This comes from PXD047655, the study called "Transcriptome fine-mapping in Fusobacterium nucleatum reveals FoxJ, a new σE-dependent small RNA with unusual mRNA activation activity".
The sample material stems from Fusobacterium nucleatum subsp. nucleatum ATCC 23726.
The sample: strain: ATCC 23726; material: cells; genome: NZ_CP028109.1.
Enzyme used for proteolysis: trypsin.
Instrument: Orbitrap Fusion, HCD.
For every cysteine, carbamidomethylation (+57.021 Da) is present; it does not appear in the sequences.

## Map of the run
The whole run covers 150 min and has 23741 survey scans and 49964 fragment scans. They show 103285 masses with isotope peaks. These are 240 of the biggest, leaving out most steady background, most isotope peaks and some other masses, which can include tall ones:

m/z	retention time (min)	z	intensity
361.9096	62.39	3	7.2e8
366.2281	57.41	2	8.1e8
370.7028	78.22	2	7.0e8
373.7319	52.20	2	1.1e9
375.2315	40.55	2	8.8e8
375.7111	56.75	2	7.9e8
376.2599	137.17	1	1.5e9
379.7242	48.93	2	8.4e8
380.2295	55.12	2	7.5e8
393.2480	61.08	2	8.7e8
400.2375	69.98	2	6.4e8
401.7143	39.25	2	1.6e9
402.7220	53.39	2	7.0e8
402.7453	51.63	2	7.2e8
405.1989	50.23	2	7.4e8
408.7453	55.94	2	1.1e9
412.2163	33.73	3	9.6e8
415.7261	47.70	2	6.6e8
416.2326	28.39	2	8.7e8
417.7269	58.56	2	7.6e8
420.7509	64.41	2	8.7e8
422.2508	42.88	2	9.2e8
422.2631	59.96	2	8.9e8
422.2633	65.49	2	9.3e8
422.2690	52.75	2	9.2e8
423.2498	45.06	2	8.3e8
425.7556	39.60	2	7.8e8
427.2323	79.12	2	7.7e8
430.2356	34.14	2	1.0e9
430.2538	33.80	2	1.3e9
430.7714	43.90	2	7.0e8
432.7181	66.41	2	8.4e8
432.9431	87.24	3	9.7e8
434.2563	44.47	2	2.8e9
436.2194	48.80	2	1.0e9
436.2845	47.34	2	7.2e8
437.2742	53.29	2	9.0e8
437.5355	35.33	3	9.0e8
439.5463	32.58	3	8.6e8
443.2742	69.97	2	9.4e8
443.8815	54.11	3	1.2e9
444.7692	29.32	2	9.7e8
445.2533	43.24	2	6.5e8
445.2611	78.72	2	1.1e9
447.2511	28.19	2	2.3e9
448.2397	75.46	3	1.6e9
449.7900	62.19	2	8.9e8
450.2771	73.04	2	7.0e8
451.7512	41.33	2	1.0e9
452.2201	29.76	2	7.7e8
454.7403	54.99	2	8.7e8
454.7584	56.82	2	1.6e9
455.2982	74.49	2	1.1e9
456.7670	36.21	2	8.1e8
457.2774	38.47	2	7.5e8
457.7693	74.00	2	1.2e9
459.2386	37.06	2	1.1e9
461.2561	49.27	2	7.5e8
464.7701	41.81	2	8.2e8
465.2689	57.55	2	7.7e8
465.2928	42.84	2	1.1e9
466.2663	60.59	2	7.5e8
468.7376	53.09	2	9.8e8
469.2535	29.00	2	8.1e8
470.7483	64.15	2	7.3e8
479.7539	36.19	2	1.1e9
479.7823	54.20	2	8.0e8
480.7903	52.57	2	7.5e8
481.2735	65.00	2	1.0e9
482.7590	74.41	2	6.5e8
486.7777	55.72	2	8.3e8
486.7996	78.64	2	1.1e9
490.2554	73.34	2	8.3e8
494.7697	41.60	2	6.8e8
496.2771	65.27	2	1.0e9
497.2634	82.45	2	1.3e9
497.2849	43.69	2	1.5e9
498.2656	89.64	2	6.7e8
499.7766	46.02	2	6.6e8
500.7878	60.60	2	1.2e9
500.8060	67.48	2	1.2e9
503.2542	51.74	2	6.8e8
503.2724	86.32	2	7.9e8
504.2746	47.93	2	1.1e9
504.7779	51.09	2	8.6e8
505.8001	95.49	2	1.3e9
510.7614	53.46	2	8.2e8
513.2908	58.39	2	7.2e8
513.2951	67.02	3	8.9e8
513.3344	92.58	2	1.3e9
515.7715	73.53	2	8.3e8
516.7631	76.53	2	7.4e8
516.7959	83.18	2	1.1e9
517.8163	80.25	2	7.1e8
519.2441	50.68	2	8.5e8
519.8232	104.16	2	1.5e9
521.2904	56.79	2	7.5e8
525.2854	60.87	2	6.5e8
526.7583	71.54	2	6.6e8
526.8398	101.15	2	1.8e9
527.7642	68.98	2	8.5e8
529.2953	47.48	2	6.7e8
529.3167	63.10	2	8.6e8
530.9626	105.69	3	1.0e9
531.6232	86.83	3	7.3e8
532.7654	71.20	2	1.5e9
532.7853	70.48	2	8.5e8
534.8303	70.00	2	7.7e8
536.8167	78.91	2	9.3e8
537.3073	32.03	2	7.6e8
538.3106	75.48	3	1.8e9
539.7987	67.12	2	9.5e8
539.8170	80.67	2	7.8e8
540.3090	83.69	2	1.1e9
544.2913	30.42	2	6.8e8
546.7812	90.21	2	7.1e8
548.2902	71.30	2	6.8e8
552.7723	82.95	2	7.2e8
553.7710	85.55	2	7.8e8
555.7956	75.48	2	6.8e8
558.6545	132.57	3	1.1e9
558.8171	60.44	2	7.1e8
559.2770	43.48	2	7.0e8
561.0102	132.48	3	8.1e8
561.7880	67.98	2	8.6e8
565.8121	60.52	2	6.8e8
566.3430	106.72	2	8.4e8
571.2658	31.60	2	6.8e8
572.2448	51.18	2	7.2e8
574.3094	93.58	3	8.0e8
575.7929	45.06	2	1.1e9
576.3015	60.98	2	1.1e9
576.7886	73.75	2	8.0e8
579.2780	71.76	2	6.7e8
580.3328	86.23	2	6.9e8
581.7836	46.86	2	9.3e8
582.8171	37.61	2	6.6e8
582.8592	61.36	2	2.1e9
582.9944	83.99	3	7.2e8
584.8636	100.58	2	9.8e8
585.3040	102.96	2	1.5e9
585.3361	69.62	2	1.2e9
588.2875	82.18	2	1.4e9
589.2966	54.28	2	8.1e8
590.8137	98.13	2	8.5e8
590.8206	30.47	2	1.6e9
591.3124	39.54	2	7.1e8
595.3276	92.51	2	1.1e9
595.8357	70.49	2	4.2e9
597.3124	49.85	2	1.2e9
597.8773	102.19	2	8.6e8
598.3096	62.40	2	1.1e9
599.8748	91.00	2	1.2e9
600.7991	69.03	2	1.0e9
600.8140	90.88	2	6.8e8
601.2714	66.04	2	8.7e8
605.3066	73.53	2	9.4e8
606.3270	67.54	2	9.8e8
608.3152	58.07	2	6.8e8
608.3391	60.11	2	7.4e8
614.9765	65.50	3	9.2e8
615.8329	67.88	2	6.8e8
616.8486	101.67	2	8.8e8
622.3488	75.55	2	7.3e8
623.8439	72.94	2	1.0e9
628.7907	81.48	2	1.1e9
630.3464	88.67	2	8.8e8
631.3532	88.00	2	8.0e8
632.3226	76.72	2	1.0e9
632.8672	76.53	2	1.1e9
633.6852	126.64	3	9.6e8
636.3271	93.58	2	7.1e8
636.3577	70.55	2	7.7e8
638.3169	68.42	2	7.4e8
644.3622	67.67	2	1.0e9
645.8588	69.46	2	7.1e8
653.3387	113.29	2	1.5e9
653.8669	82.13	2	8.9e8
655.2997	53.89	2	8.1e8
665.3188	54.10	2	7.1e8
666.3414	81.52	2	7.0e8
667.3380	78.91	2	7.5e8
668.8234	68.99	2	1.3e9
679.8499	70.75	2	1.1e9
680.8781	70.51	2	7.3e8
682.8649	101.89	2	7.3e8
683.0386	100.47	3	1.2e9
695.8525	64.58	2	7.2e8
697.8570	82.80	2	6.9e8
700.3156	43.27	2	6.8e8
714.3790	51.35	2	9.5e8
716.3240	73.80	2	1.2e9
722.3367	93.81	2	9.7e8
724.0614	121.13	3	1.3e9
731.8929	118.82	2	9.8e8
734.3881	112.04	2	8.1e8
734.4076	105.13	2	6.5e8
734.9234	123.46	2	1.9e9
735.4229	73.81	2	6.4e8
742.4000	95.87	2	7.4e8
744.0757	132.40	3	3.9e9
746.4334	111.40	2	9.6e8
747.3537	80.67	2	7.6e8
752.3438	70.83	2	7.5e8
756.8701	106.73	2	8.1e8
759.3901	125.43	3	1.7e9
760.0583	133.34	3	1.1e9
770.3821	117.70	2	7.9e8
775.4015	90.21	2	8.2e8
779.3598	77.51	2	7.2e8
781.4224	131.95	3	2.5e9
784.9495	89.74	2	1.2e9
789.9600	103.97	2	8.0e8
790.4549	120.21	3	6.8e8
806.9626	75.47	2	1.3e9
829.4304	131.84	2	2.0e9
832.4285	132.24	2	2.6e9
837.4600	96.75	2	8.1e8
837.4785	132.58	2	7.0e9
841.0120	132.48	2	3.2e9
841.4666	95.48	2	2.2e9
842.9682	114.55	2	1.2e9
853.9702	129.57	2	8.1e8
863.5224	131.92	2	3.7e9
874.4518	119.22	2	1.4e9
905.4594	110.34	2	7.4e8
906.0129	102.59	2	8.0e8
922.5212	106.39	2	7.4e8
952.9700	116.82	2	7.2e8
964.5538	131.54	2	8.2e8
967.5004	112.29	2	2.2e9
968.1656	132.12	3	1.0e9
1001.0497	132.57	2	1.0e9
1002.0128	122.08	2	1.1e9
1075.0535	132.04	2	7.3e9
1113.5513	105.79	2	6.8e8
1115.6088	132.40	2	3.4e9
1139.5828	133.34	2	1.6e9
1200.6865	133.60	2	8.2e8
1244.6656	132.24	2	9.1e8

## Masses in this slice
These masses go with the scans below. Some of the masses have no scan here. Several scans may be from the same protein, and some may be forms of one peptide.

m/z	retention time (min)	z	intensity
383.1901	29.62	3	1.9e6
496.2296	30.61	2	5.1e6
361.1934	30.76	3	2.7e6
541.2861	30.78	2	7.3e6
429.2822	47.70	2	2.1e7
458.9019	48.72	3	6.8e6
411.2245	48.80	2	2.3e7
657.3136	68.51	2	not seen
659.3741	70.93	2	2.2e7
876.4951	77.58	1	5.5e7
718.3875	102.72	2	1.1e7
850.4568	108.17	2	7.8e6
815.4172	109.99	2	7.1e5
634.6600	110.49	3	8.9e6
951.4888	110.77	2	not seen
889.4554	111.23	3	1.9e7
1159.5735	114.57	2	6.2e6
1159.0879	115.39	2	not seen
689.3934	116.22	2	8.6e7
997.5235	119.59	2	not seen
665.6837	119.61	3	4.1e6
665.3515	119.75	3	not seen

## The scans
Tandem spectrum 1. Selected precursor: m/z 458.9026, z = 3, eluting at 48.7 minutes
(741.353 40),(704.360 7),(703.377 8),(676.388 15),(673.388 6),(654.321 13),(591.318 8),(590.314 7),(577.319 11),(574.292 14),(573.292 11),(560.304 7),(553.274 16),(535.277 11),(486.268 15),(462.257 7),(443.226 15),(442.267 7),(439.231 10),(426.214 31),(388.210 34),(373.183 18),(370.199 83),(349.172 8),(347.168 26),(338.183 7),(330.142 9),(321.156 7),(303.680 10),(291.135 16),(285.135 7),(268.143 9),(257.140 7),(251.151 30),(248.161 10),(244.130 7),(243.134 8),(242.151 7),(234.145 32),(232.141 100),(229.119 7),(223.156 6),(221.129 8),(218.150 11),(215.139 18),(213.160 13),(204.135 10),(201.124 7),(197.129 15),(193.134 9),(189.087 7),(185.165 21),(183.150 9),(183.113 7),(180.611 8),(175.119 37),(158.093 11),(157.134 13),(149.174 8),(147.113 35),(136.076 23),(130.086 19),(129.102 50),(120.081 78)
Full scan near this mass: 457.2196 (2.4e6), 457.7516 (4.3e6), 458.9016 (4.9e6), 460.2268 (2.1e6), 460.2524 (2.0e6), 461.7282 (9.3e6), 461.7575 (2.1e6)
Peak annotations: y1 +R at 175.119, y2 +Y at 338.183, y3 +T at 439.231, y4 +N at 553.274, y5 +T at 654.321, y6 +S at 741.353, b2 +HL at 251.151, b3 +H at 388.210, b4 +F at 535.277, b4++ at 268.143, y1-NH3 at 158.093, y2-NH3 at 321.156, b3-H2O at 370.199, a2 at 223.156, imm. F at 120.081, imm. Y at 136.076
Top candidate: HLHFVSTNTYR (prob. 99%)

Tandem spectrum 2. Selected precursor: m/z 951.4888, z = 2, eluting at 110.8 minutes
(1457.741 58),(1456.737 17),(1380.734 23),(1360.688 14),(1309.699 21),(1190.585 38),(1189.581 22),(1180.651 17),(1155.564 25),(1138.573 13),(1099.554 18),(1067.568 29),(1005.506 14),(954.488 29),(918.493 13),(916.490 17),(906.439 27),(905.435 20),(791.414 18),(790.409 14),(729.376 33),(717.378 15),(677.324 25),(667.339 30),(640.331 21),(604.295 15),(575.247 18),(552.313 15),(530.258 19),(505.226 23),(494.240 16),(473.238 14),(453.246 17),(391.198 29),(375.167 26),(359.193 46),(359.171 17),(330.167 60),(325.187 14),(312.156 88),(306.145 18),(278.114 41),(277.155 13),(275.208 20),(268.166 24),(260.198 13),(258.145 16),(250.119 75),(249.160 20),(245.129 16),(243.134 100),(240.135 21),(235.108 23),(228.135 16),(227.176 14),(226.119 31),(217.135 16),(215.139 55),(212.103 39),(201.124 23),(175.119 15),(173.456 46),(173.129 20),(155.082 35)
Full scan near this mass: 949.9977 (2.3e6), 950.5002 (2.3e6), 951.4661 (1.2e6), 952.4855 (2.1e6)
Peak annotations: y2 +KK at 275.208, y5 +SYD at 640.331, y8 +SNI at 954.488, y9 +L at 1067.568, y10 +I at 1180.651, y11 +E at 1309.699, y12 +A at 1380.734, b2 +FP at 245.129, b3 +N at 359.171, a2 at 217.135
Top candidate: FPNYAEILSNISYDKK (prob. 90%)

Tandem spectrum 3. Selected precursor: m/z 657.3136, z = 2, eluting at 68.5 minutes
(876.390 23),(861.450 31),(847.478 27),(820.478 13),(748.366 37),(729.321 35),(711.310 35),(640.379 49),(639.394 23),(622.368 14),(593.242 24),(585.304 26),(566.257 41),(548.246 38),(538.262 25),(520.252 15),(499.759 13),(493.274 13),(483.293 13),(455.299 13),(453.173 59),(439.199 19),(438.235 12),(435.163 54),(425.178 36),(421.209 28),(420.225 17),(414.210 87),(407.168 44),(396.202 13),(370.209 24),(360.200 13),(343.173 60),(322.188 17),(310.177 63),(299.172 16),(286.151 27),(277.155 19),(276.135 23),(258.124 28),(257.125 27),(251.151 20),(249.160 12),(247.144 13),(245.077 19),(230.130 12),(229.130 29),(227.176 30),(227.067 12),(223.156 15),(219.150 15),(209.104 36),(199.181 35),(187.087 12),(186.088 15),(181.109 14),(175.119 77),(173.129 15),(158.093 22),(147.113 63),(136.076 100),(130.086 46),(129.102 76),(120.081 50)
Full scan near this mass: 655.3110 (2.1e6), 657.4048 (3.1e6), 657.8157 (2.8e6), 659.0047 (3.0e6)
Peak annotations: y1 +K at 147.113, y2 +Y at 310.177, y3 +Q at 438.235, y4 +F at 585.304, y5 +Y at 748.366, y6 +L at 861.450, y7++ +H at 499.759, b2 +ED at 245.077, b4 +AH at 453.173, b5 +L at 566.257, b6 +Y at 729.321, b7 +F at 876.390, y1-H2O at 129.102, y1-NH3 at 130.086, y3-H2O at 420.225, y3-NH3 at 421.209, b2-H2O at 227.067, b4-H2O at 435.163, b5-H2O at 548.246, b6-H2O at 711.310, a4 at 425.178, a5 at 538.262, int(AH-CO) at 181.109, int(AH) at 209.104, int(HL-CO) at 223.156, int(LY-CO) at 249.160, int(HL) at 251.151, int(FQ) at 276.135, int(LY) at 277.155, int(AHL) at 322.188, int(YFQ) at 439.199, imm. F at 120.081, imm. Y at 136.076
Top candidate: EDAHLYFQYK (prob. 99%)

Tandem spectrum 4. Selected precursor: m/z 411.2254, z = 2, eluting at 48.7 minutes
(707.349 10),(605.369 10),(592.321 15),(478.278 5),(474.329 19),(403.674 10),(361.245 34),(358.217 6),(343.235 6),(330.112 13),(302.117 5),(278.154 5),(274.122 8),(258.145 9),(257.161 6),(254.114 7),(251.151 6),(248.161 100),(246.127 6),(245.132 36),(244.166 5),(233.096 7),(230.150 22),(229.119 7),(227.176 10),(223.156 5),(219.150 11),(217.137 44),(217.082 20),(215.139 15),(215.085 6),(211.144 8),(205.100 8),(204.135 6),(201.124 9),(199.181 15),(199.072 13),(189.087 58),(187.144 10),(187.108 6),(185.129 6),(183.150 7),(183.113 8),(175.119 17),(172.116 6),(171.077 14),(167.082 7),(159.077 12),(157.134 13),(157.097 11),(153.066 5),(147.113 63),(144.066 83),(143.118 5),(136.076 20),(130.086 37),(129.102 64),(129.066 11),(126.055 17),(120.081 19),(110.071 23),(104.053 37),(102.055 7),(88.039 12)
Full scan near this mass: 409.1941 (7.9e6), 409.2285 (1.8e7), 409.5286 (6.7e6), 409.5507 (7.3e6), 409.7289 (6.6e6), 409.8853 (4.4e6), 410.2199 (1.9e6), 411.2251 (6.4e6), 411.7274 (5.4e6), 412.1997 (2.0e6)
Peak annotations: y1 +K at 147.113, y2 +T at 248.161, y3 +I at 361.245, y4 +I at 474.329, y5 +M at 605.369, b2 +DT at 217.082, y1-H2O at 129.102, y1-NH3 at 130.086, y2-H2O at 230.150, y3-H2O at 343.235, b2-H2O at 199.072, b3-H2O at 330.112, a1 at 88.039, a2 at 189.087, int(IT-CO) at 187.144, int(II-CO) at 199.181, int(TM-CO) at 205.100, int(TM-H2O) at 215.085, int(IT) at 215.139, int(MI-CO) at 217.137, int(II) at 227.176, int(TM) at 233.096, int(MI) at 245.132, int(MII) at 358.217, imm. M at 104.053
Top candidate: DTMIITK (prob. 90%)

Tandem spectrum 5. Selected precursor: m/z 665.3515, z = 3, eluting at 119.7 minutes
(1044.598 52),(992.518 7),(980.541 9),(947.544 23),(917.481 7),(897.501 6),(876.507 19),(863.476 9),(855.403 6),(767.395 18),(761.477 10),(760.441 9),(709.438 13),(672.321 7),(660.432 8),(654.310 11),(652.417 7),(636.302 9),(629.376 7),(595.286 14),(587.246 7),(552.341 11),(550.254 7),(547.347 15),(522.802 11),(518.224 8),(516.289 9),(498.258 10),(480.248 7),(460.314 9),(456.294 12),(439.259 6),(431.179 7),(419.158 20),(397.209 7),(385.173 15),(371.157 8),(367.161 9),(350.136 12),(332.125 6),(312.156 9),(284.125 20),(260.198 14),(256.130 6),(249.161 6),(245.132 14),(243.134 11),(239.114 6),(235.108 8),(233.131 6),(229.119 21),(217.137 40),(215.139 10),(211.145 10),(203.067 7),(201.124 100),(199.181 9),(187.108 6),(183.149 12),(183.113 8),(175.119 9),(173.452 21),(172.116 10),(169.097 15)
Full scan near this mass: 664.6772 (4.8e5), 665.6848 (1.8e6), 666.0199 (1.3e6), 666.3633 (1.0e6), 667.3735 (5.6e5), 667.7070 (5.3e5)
Peak annotations: y2 +IK at 260.198, y4 +SI at 460.314, y5 +S at 547.347, y6 +I at 660.432, y7 +T at 761.477, y8 +D at 876.507, y9 +A at 947.544, y10 +P at 1044.598, y10++ at 522.802, b2 +DI at 229.119, b4 +SD at 431.179, a2 at 201.124, int(PAD) at 284.125, int(SDF-H2O) at 332.125, int(SDF) at 350.136, int(PADT) at 385.173, int(PADTI) at 498.258
Top candidate: DISDFSVSVPADTISSIIK (prob. 99%)
Probably co-isolated: THNLEPYFESFINNLR, charge 3, m/z 665.33; its peaks: y1 at 175.119, b2 at 239.114, y4 at 516.289, b5 at 595.286, y5 at 629.376, b7 at 855.403, y7 at 863.476, y8 at 992.518

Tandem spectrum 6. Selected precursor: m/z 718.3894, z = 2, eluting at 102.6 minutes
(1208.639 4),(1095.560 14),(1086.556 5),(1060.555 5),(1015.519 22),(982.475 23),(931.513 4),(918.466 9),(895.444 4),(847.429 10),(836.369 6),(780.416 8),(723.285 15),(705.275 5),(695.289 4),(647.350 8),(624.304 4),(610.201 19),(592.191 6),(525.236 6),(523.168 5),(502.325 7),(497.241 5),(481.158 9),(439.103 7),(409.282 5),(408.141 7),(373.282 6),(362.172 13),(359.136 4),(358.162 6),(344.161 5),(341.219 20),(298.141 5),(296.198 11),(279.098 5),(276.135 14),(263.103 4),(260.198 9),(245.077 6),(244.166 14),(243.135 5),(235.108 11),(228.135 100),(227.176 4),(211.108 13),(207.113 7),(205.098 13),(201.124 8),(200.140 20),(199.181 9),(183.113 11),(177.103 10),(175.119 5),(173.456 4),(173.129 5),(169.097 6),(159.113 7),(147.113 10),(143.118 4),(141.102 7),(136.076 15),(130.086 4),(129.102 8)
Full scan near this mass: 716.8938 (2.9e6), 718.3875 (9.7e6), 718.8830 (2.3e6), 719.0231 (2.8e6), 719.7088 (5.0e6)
Peak annotations: y1 +K at 147.113, y2 +I at 260.198, y3 +I at 373.282, y4 +E at 502.325, y6 +YD at 780.416, y7 +D at 895.444, y8 +S at 982.475, y9 +I at 1095.560, y10 +I at 1208.639, b2 +IN at 228.135, b3 +I at 341.219, y1-H2O at 129.102, y1-NH3 at 130.086, b2-NH3 at 211.108, a2 at 200.140, int(IS-CO) at 173.129, int(IS-H2O) at 183.113, int(II-CO) at 199.181, int(IS) at 201.124, int(II) at 227.176, int(EI) at 243.135, int(DE) at 245.077, int(DY) at 279.098, int(DEI) at 358.162, int(YDE) at 408.141, int(SDYD) at 481.158, int(DYDE) at 523.168, imm. Y at 136.076
Top candidate: INIISDYDEIIK (prob. 99%)
Probably co-isolated: YAVPTYYVLAPAEASSNLAR, charge 3, m/z 719.37; its peaks: y1 at 175.119, b2 at 235.108, y6 at 647.350, y8 at 847.429, y9 at 918.466, y10 at 1015.519, y11 at 1086.556

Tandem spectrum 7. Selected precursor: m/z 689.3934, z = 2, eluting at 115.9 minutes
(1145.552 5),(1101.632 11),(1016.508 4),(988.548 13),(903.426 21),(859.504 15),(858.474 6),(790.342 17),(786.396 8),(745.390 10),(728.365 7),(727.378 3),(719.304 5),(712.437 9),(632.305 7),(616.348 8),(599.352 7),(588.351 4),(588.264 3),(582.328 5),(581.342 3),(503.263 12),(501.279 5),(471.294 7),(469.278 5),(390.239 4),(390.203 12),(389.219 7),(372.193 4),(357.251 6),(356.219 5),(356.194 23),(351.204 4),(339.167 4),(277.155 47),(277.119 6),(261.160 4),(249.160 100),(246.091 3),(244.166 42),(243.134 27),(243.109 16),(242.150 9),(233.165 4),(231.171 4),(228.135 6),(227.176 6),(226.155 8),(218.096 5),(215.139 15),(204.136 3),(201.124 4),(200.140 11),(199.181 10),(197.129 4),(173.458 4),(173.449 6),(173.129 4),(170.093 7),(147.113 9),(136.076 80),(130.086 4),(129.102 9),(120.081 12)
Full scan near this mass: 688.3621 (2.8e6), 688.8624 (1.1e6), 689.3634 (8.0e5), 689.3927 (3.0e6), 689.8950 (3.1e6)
Peak annotations: y1 +K at 147.113, y2 +P at 244.166, y3 +I at 357.251, y4 +N at 471.294, y5 +Q at 599.352, y6 +I at 712.437, y7 +F at 859.504, y8 +E at 988.548, y9 +L at 1101.632, b2 +YL at 277.155, b3 +L at 390.239, y1-H2O at 129.102, y1-NH3 at 130.086, y2-H2O at 226.155, y5-NH3 at 582.328, a2 at 249.160, int(LL-CO) at 199.181, int(NI-CO) at 200.140, int(LE-CO) at 215.139, int(LL) at 227.176, int(NI) at 228.135, int(FI-CO) at 233.165, int(IQ) at 242.150, int(QN) at 243.109, int(LE) at 243.134, int(FI) at 261.160, int(EF) at 277.119, int(IQN) at 356.194, int(LLE) at 356.219, int(LEF-H2O) at 372.193, int(FIQ) at 389.219, int(LEF) at 390.203, int(IQNI) at 469.278, int(FIQN) at 503.263, imm. F at 120.081, imm. Y at 136.076
Top candidate: YLLEFIQNIPK (prob. 99%)

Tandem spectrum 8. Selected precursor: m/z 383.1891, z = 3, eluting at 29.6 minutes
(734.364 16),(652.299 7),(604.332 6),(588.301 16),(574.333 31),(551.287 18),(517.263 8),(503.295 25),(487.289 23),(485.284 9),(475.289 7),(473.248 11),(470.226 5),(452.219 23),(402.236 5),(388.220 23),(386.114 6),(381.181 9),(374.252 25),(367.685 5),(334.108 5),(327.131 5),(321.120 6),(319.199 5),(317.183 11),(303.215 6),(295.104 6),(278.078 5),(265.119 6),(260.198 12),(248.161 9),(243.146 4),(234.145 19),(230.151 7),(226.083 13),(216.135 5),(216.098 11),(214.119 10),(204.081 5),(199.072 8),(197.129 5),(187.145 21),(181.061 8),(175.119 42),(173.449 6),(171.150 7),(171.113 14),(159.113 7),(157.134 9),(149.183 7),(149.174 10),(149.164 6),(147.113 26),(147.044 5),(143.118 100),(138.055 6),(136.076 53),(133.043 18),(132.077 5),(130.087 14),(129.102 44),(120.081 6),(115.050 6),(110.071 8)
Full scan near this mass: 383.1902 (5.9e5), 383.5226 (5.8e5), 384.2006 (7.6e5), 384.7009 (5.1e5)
Peak annotations: y1 +R at 175.119, y2 +K at 303.215, y3 +A at 374.252, y4 +E at 503.295, y5 +A at 574.333, y6 +C at 734.364, y6++ at 367.685, b2 +GI at 171.113, y4-H2O at 485.284, y4-H2O++ at 243.146, a2 at 143.118, imm. C(cam) at 133.043
Top candidate: GIENCAEAKR (prob. 99%)

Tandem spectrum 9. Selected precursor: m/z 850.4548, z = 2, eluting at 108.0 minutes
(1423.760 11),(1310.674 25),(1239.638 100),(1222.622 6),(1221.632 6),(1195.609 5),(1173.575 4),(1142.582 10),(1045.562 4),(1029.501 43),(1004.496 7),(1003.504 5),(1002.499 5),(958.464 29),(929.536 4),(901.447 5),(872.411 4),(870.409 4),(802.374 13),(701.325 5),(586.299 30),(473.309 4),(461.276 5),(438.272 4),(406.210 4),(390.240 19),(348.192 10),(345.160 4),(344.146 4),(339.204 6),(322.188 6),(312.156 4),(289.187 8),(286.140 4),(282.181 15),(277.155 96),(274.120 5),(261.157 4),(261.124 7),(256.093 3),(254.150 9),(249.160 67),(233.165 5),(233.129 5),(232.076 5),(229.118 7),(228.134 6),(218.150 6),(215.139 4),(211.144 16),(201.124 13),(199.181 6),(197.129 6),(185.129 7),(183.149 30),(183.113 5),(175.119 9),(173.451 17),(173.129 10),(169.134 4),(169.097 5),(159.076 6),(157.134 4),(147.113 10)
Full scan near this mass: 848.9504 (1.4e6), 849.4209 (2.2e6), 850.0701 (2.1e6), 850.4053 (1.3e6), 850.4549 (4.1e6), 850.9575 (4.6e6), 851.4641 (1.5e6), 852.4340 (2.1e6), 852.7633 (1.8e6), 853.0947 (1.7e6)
Peak annotations: y1 +R at 175.119, y2 +F at 322.188, y4 +YT at 586.299, y5 +D at 701.325, y6 +T at 802.374, y7 +V at 901.447, y8 +G at 958.464, y9 +A at 1029.501, y10 +I at 1142.582, y11 +P at 1239.638, y12 +A at 1310.674, y13 +I at 1423.760, b2 +IY at 277.155, b3 +I at 390.240, b4 +A at 461.276, y3-NH3 at 406.210, y11-H2O at 1221.632, y11-NH3 at 1222.622, a2 at 249.160, int(IA-CO) at 157.134, int(AP) at 169.097, int(VT-CO) at 173.129, int(VT-H2O) at 183.113, int(PI-CO) at 183.149, int(IA) at 185.129, int(VT) at 201.124, int(PI) at 211.144, int(AGV) at 228.134, int(IAP) at 282.181, int(PIAG) at 339.204, int(YIA) at 348.192, int(PIAGV) at 438.272
Top candidate: IYIAPIAGVTDYTFR (prob. 99%)

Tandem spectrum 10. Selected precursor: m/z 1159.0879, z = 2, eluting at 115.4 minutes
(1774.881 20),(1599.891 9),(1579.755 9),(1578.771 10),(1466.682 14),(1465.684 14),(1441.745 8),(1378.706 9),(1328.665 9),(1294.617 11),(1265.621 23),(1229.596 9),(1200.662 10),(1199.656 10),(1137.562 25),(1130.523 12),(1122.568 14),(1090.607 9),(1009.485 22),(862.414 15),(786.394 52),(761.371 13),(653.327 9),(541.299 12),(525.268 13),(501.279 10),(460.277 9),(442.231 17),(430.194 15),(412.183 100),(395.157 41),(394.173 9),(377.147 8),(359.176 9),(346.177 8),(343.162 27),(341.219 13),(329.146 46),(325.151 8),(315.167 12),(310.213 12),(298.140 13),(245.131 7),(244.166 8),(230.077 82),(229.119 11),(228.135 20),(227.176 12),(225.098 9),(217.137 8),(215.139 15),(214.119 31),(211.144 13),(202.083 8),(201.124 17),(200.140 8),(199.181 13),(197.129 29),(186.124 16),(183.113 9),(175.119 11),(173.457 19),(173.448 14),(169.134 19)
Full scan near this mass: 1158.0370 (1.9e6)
Peak annotations: y4 at 460.277, y7 +GED at 761.371, y8 +T at 862.414, y9 +F at 1009.485, y10 +I at 1122.568, y12 +GD at 1294.617, y14 +GN at 1465.684, y15 +I at 1578.771, y17 +PV at 1774.881, b2 +DN at 230.077, b3 +I at 343.162, b4 +S at 430.194, b3-H2O at 325.151, b4-H2O at 412.183, b5-H2O at 525.268, a2 at 202.083, a3 at 315.167, int(IPV) at 310.213, y14 13C at 1466.682
Top candidate: DNISIPVIGNGDIFTGEDALEK (prob. 99%)

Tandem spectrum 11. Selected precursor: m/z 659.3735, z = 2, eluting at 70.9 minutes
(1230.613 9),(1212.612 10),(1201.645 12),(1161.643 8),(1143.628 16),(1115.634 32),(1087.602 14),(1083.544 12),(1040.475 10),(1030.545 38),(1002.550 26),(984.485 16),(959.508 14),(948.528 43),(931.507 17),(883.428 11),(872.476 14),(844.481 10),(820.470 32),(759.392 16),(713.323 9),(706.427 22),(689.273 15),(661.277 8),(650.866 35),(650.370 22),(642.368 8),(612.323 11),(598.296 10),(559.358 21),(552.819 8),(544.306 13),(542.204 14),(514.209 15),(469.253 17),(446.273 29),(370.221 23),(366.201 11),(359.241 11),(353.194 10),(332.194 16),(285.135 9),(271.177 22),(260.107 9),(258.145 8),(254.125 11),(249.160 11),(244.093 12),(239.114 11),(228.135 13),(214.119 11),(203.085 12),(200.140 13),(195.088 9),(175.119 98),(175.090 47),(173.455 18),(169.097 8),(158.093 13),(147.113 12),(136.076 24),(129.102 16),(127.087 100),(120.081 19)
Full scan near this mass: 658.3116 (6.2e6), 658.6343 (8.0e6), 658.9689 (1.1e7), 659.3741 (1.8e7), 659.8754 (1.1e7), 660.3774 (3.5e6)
Peak annotations: y1 +R at 175.119, y3 +AI at 359.241, y4 +S at 446.273, y5 +L at 559.358, y6 +F at 706.427, y7 +N at 820.470, y8 +Q at 948.528, y9++ +R at 552.819, b2 +VN at 214.119, b3 +R at 370.221, b5 +QN at 612.323, b6 +F at 759.392, b7 +L at 872.476, b8 +S at 959.508, b9 +A at 1030.545, b10 +I at 1143.628, y1-NH3 at 158.093, y2-NH3 at 271.177, y8-NH3 at 931.507, y9-NH3 at 1087.602, y9-NH3++ at 544.306, y10-NH3 at 1201.645, b3-NH3 at 353.194, a7 at 844.481, a9 at 1002.550, a10 at 1115.634, p-H2O++ at 650.370, p-NH3++ at 650.866, imm. F at 120.081
Top candidate: VNRQNFLSAIR (prob. 99%)
Probably co-isolated: AMGMDTHFVTGLDEHGQK, charge 3, m/z 658.63; its peaks: y1 at 147.113, b2 at 203.085, b3 at 260.107, y3 at 332.194, y4 at 469.253, y5 at 598.296, y6 at 713.323, y8 at 883.428, y10 at 1083.544, y11 at 1230.613

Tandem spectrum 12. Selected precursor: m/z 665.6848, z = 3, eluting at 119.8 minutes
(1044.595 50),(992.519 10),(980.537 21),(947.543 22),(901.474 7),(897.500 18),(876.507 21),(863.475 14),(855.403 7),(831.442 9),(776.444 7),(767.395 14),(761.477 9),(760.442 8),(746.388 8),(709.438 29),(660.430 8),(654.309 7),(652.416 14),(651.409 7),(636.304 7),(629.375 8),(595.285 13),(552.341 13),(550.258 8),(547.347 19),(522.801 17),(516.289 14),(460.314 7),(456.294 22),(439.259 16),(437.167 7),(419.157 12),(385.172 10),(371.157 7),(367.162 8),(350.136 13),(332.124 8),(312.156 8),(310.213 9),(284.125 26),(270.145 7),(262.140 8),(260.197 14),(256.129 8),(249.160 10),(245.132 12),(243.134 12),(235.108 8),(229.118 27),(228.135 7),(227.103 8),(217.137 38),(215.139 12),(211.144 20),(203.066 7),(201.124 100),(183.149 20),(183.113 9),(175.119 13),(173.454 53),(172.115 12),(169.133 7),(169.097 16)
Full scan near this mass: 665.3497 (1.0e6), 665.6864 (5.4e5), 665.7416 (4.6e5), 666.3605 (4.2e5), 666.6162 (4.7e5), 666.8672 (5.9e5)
Peak annotations: y2 +IK at 260.197, y4 +SI at 460.314, y5 +S at 547.347, y6 +I at 660.430, y7 +T at 761.477, y8 +D at 876.507, y9 +A at 947.543, y10 +P at 1044.595, y10++ at 522.801, b2 +DI at 229.118, y16-NH3++ at 831.442, a2 at 201.124, int(PAD) at 284.125, int(SDF-H2O) at 332.124, int(SDF) at 350.136, int(PADT) at 385.172, int(SDFS) at 437.167
Top candidate: DISDFSVSVPADTISSIIK isolated at M+1 (prob. 99%)

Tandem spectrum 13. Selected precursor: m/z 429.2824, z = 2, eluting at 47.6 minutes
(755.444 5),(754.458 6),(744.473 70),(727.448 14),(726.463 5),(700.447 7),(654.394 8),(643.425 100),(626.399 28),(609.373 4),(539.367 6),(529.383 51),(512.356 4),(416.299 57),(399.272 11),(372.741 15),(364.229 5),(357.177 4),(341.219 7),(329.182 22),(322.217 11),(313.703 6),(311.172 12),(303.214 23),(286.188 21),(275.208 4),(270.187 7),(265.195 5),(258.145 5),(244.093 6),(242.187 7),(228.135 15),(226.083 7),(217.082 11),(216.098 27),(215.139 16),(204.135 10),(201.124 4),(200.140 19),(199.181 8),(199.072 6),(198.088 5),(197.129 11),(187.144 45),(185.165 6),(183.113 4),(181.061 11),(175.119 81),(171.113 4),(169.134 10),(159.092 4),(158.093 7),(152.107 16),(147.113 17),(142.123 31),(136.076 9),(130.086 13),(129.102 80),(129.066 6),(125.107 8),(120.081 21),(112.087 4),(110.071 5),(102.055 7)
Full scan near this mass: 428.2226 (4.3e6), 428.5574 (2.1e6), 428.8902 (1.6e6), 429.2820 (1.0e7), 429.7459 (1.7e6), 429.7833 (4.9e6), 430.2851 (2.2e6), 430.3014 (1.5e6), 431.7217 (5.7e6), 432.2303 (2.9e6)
Peak annotations: y1 +R at 175.119, y2 +K at 303.214, y3 +L at 416.299, y4 +L at 529.383, y4++ at 265.195, y5 +N at 643.425, y5++ at 322.217, y6 +T at 744.473, y6++ at 372.741, b2 +LT at 215.139, b3 +N at 329.182, y1-NH3 at 158.093, y2-NH3 at 286.188, y3-NH3 at 399.272, y4-NH3 at 512.356, y5-NH3 at 626.399, y5-NH3++ at 313.703, y6-H2O at 726.463, y6-NH3 at 727.448, y6-NH3++ at 364.229, b2-H2O at 197.129, b3-H2O at 311.172, a2 at 187.144, int(TN-H2O) at 198.088, int(NL-CO) at 200.140, int(TN) at 216.098, int(NL) at 228.135, int(LK) at 242.187, int(NLL) at 341.219, imm. R-NH3 at 112.087
Top candidate: LTNLLKR (prob. 85%); or ITNLIRK (prob. 10%)
The evidence is split between these peptides.

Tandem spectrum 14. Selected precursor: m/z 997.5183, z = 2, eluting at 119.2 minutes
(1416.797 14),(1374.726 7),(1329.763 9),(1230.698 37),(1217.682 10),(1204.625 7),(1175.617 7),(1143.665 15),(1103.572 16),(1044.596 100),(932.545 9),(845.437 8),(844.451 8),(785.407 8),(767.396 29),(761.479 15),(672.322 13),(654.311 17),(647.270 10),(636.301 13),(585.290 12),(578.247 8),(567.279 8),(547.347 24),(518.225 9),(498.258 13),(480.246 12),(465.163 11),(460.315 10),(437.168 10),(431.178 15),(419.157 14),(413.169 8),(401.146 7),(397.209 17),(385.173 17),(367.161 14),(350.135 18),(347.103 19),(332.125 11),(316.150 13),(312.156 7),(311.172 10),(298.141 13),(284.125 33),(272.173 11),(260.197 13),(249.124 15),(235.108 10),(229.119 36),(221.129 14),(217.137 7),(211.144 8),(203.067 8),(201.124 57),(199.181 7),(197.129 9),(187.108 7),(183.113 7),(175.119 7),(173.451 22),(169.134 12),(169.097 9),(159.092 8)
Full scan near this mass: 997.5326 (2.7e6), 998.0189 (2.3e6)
Same neutral mass as scan 5, at another charge. The peaks in common include scan 5's b2, b4, y2, y4, y5, y7 and y10.
Peak annotations: y2 +IK at 260.197, y4 +SI at 460.315, y5 +S at 547.347, y7 +TI at 761.479, y10 +PAD at 1044.596, y11 +V at 1143.665, y12 +S at 1230.698, y13 +V at 1329.763, y14 +S at 1416.797, b2 +DI at 229.119, b3 +S at 316.150, b4 +D at 431.178, b5 +F at 578.247, b3-H2O at 298.141, b4-H2O at 413.169, b6-H2O at 647.270, a2 at 201.124, int(PA) at 169.097, int(VP-CO) at 169.134, int(SV) at 187.108, int(VP) at 197.129, int(SD) at 203.067, int(FS) at 235.108, int(PAD) at 284.125, int(SDF-H2O) at 332.125, int(SDF) at 350.135, int(PADT) at 385.173, int(SDFS) at 437.168, int(PADTI) at 498.258, int(PADTIS) at 585.290
Top candidate: DISDFSVSVPADTISSIIK (prob. 99%)

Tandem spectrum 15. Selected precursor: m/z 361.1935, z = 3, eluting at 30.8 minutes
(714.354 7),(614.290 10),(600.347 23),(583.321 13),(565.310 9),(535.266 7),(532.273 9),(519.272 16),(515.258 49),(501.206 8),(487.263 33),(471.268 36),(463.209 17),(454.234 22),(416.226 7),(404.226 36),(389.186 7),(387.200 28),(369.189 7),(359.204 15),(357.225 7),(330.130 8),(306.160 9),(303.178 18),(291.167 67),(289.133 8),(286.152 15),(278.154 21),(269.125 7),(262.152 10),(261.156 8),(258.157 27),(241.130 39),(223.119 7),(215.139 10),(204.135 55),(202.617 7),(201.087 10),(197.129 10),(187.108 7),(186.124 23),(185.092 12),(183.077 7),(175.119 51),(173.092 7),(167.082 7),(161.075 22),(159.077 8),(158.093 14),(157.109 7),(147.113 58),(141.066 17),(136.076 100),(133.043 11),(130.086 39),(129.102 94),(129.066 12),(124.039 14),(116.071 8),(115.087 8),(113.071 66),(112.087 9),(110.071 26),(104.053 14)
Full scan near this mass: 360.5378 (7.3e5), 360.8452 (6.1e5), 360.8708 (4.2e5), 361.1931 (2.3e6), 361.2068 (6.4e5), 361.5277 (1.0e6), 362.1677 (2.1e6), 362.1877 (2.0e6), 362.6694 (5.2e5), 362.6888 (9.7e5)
Peak annotations: y1 +K at 147.113, y2 +G at 204.135, y3 +S at 291.167, y4 +Y at 454.234, b2 +TR at 258.157, b3 +E at 387.200, b4 +Q at 515.258, y1-H2O at 129.102, y1-NH3 at 130.086, y2-H2O at 186.124, y2-NH3 at 187.108, b2-NH3 at 241.130, b3-H2O at 369.189, b5-NH3++ at 306.160, a3 at 359.204, a4 at 487.263, imm. R-NH3 at 112.087, imm. Y at 136.076
Top candidate: TREQLYSGK (prob. 99%)

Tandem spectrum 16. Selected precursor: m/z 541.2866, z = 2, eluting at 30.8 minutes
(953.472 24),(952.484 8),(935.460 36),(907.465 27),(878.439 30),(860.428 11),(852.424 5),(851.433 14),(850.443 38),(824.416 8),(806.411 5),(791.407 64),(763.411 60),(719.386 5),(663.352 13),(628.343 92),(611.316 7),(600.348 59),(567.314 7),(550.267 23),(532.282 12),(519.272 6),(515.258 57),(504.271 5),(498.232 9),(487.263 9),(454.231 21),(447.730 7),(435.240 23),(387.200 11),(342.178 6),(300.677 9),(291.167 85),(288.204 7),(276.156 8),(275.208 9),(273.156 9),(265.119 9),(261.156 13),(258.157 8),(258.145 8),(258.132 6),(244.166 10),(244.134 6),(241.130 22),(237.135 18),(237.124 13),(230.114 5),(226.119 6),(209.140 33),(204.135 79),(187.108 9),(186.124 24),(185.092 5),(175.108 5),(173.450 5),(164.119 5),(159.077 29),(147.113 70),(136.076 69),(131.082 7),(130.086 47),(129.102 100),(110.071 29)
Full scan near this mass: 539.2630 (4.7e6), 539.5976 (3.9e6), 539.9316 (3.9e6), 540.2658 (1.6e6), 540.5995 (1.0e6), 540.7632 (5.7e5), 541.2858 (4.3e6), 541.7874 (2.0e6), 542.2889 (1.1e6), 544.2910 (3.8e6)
The same neutral mass as scan 15, in a different charge state and at about the same time. The peaks in common include that scan's b2, b3, b4, y1, y2, y3 and y4.
Peak annotations: y1 +K at 147.113, y2 +G at 204.135, y3 +S at 291.167, y4 +Y at 454.231, y5 +L at 567.314, y7 +EQ at 824.416, b2 +TR at 258.157, b3 +E at 387.200, b4 +Q at 515.258, b4++ at 258.132, b5 +L at 628.343, b6 +Y at 791.407, b7 +S at 878.439, b8 +G at 935.460, y1-H2O at 129.102, y1-NH3 at 130.086, y2-H2O at 186.124, y2-NH3 at 187.108, y3-H2O at 273.156, y7-H2O at 806.411, b2-NH3 at 241.130, b4-NH3 at 498.232, b5-NH3 at 611.316, b7-H2O at 860.428, a4 at 487.263, a5 at 600.348, a6 at 763.411, a7 at 850.443, a8 at 907.465, p-H2O++ at 532.282, imm. Y at 136.076
Top candidate: TREQLYSGK (prob. 99%)
Probably co-isolated: TGAGMLDCKK, charge 2, m/z 540.76; its peaks: b2 at 159.077, b3 at 230.114, y2 at 275.208, y3 at 435.240, y4 at 550.267, y5 at 663.352

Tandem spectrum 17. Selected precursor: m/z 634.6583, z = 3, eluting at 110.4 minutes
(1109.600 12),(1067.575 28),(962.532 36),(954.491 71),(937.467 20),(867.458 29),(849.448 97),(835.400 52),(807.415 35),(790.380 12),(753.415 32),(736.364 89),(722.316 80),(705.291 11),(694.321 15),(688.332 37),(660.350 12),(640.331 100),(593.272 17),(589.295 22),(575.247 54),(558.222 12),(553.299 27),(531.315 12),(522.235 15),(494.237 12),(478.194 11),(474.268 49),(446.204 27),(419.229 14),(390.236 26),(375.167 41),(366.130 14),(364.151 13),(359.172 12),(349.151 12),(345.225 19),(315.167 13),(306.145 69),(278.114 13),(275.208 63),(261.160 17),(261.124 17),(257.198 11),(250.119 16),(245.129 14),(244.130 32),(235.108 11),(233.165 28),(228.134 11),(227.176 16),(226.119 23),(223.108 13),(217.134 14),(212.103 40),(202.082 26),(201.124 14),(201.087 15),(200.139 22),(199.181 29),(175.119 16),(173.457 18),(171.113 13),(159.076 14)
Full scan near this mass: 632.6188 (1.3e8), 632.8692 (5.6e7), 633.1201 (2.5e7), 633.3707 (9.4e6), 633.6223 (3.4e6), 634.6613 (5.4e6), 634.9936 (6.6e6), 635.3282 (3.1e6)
The same neutral mass as scan 2, in a different charge state and at about the same time. Recurring here: scan 2's b2, b3, y2, y5, y8 and y9.
Peak annotations: y2 +KK at 275.208, y3 +D at 390.236, y4 +Y at 553.299, y5 +S at 640.331, y6 +I at 753.415, y7 +N at 867.458, y8 +S at 954.491, y9 +L at 1067.575, b2 +FP at 245.129, b3 +N at 359.172, b4 +Y at 522.235, b5 +A at 593.272, b6 +E at 722.316, b7 +I at 835.400, y2-H2O at 257.198, y7-H2O at 849.448, y8-NH3 at 937.467, b6-NH3 at 705.291, a2 at 217.134, a4 at 494.237, a6 at 694.321, int(IL-CO) at 199.181, int(NI-CO) at 200.139, int(AE) at 201.087, int(LS) at 201.124, int(SN) at 202.082, int(PN) at 212.103, int(IL) at 227.176, int(NI) at 228.134, int(YA) at 235.108, int(DK) at 244.130, int(NY-CO) at 250.119, int(NY) at 278.114, int(LSN) at 315.167, int(NYA) at 349.151, int(YAE) at 364.151, int(SYD) at 366.130, int(PNY) at 375.167, int(PNYA) at 446.204, int(NYAE) at 478.194, int(PNYAE) at 575.247, int(PNYAEI) at 688.332
Top candidate: FPNYAEILSNISYDKK (prob. 98%)

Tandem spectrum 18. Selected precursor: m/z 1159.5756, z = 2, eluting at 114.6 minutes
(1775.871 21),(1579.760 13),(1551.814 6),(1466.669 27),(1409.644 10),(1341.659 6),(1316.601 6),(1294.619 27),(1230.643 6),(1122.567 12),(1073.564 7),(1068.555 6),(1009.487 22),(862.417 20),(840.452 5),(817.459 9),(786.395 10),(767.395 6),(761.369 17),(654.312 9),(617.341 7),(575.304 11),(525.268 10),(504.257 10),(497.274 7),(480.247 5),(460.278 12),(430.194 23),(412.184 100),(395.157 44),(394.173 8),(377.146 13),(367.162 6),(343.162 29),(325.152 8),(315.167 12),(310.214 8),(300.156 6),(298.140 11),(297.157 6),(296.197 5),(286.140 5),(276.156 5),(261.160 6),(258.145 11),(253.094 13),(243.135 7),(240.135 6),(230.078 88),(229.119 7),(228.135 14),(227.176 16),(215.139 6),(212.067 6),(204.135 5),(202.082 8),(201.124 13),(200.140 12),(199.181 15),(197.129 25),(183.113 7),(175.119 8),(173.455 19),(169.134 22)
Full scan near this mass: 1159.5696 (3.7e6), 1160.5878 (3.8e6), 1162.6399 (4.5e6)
Relative to scan 10, the neutral mass is about 0.98 Da heavier. The peaks in common include that scan's b3, b4, y4, y7, y8, y9, y10 and y12. Shifted by that mass: scan 10's y14 to 1466.669, y15 to 1579.760, y17 to 1775.871.
Peak annotations: y2 +EK at 276.156, y4 +AL at 460.278, y5 +D at 575.304, y7 +GE at 761.369, y8 +T at 862.417, y9 +F at 1009.487, y10 +I at 1122.567, y12 +GD at 1294.619, y13 +N[+0.9840] at 1409.644, y14 +G at 1466.669, y15 +I at 1579.760, y17 +PV at 1775.871, b2 +DN at 230.078, b3 +I at 343.162, b4 +S at 430.194, y2-H2O at 258.145, b2-H2O at 212.067, b3-H2O at 325.152, b4-H2O at 412.184, b5-H2O at 525.268, a2 at 202.082, a3 at 315.167, int(PV-CO) at 169.134, int(IS-H2O) at 183.113, int(PV) at 197.129, int(NI-CO) at 200.140, int(IS) at 201.124, int(LE-CO) at 215.139, int(NI) at 228.135, int(DI) at 229.119, int(LE) at 243.135, int(IF) at 261.160, int(IGN[+0.9840]) at 286.140, int(DAL) at 300.156, int(IPV) at 310.214
Top candidate: DNISIPVIGN[+0.9840]GDIFTGEDALEK (prob. 99%)

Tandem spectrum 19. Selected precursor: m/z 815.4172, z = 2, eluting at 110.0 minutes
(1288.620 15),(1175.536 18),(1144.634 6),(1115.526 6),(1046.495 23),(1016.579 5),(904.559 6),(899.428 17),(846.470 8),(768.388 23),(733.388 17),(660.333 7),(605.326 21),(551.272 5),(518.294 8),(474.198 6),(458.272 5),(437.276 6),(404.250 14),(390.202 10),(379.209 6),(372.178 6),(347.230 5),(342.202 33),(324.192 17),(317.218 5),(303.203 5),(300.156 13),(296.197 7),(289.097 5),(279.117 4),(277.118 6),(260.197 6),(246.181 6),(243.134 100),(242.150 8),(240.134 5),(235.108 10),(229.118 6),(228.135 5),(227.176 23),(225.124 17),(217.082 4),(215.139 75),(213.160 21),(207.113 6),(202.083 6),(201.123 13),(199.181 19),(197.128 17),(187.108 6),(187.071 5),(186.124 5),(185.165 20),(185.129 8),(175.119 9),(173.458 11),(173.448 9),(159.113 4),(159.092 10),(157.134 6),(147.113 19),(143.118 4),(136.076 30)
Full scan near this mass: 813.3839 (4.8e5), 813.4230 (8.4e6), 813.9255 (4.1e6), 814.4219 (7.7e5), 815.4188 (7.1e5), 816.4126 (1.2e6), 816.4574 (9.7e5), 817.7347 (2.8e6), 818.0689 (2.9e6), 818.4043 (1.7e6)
Peak annotations: y1 +K at 147.113, y2 +V at 246.181, y3 +A at 317.218, y4 +S at 404.250, y5 +N at 518.294, y6 +S at 605.326, y7 +Y at 768.388, y8 +M at 899.428, y9 +F at 1046.495, y10 +E at 1175.536, y11 +L at 1288.620, b2 +EL at 243.134, b3 +V at 342.202, b2-H2O at 225.124, b3-H2O at 324.192, b4-H2O at 437.276, a2 at 215.139, int(LV-CO) at 185.165, int(SN) at 202.083, int(LV) at 213.160, int(EF) at 277.118, int(FM) at 279.117, int(LEF) at 390.202, imm. Y at 136.076
Top candidate: ELVLEFMYSNSAVK (prob. 99%)

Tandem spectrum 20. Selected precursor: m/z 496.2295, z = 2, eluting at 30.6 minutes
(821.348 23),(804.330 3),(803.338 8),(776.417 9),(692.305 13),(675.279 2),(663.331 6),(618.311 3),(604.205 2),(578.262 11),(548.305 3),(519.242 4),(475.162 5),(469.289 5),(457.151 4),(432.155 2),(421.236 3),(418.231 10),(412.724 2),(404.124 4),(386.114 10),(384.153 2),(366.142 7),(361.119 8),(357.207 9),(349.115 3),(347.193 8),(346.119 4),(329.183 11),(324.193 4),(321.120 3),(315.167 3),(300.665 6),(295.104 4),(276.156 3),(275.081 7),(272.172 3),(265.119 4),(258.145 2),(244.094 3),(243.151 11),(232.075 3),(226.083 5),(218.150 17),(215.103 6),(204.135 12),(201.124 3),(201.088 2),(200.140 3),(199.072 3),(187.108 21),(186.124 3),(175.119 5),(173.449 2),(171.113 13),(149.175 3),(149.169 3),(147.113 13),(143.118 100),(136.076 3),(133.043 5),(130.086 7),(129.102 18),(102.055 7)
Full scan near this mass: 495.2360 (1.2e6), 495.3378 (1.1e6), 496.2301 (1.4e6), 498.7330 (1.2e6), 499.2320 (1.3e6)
Relative to scan 8, the neutral mass is about 156.10 Da lighter. The peaks in common include scan 8's b2. Moved by the same mass: scan 8's y2 to 147.113 (y1 here), y3 to 218.150 (y2 here), y4 to 347.193 (y3 here), y5 to 418.231 (y4 here), y6 to 578.262 (y5 here).
Peak annotations: y1 +K at 147.113, y2 +A at 218.150, y3 +E at 347.193, y4 +A at 418.231, y5 +C at 578.262, y6 +N at 692.305, y7 +E at 821.348, b2 +GI at 171.113, y1-H2O at 129.102, y1-NH3 at 130.086, y2-H2O at 200.140, y2-NH3 at 201.124, y3-H2O at 329.183, y6-NH3 at 675.279, y7-H2O at 803.338, a2 at 143.118, int(AE) at 201.088, int(EN-H2O) at 226.083, int(CA) at 232.075, int(EN) at 244.094, int(NC) at 275.081, int(NCA) at 346.119, int(CAE) at 361.119, int(ENC-H2O) at 386.114, int(ENC) at 404.124, int(CAEA) at 432.155, int(ENCA) at 475.162, imm. E at 102.055, imm. C(cam) at 133.043
Top candidate: GIENCAEAK (prob. 99%)

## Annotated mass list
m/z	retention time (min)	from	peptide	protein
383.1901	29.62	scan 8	GIENCAEAKR	nifR
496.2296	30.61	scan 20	GIENCAEAK	nifR
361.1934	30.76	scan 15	TREQLYSGK	nifR
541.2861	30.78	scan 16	TREQLYSGK	nifR
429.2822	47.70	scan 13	LTNLLKR	dnaN
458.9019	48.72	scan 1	HLHFVSTNTYR	dnaN
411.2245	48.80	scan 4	DTMIITK	dnaN
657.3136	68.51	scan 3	EDAHLYFQYK	dnaN
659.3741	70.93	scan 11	VNRQNFLSAIR	dnaN
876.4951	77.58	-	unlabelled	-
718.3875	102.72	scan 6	INIISDYDEIIK	nifR
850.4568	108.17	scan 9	IYIAPIAGVTDYTFR	nifR
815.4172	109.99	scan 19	ELVLEFMYSNSAVK	dnaN
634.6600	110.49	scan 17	FPNYAEILSNISYDKK	dnaN
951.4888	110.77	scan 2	FPNYAEILSNISYDKK	dnaN
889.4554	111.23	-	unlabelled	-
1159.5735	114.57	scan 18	DNISIPVIGN[+0.9840]GDIFTGEDALEK	nifR
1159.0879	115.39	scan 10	DNISIPVIGNGDIFTGEDALEK	nifR
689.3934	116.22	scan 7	YLLEFIQNIPK	dnaN
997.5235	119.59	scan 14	DISDFSVSVPADTISSIIK	dnaN
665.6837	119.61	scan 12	DISDFSVSVPADTISSIIK isolated at M+1	dnaN
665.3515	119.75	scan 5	DISDFSVSVPADTISSIIK	dnaN

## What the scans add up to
- Scans 1, 2, 3, 4, 5, 7, 11, 12, 13, 14, 17 and 19: 9 peptides of DNA polymerase III, beta subunit (dnaN, D5RFT5). These scans cover residues 5-15, 169-179, 190-208, 223-239, 245-260, 268-274, 335-345 and 348-361 of its 381 residues.
- Scans 6, 8, 9, 10, 15, 16, 18 and 20: 6 peptides of tRNA-dihydrouridine synthase (nifR, D5RBP9). These scans cover residues 4-18, 163-171, 182-203, 279-288 and 290-301 of its 307 residues.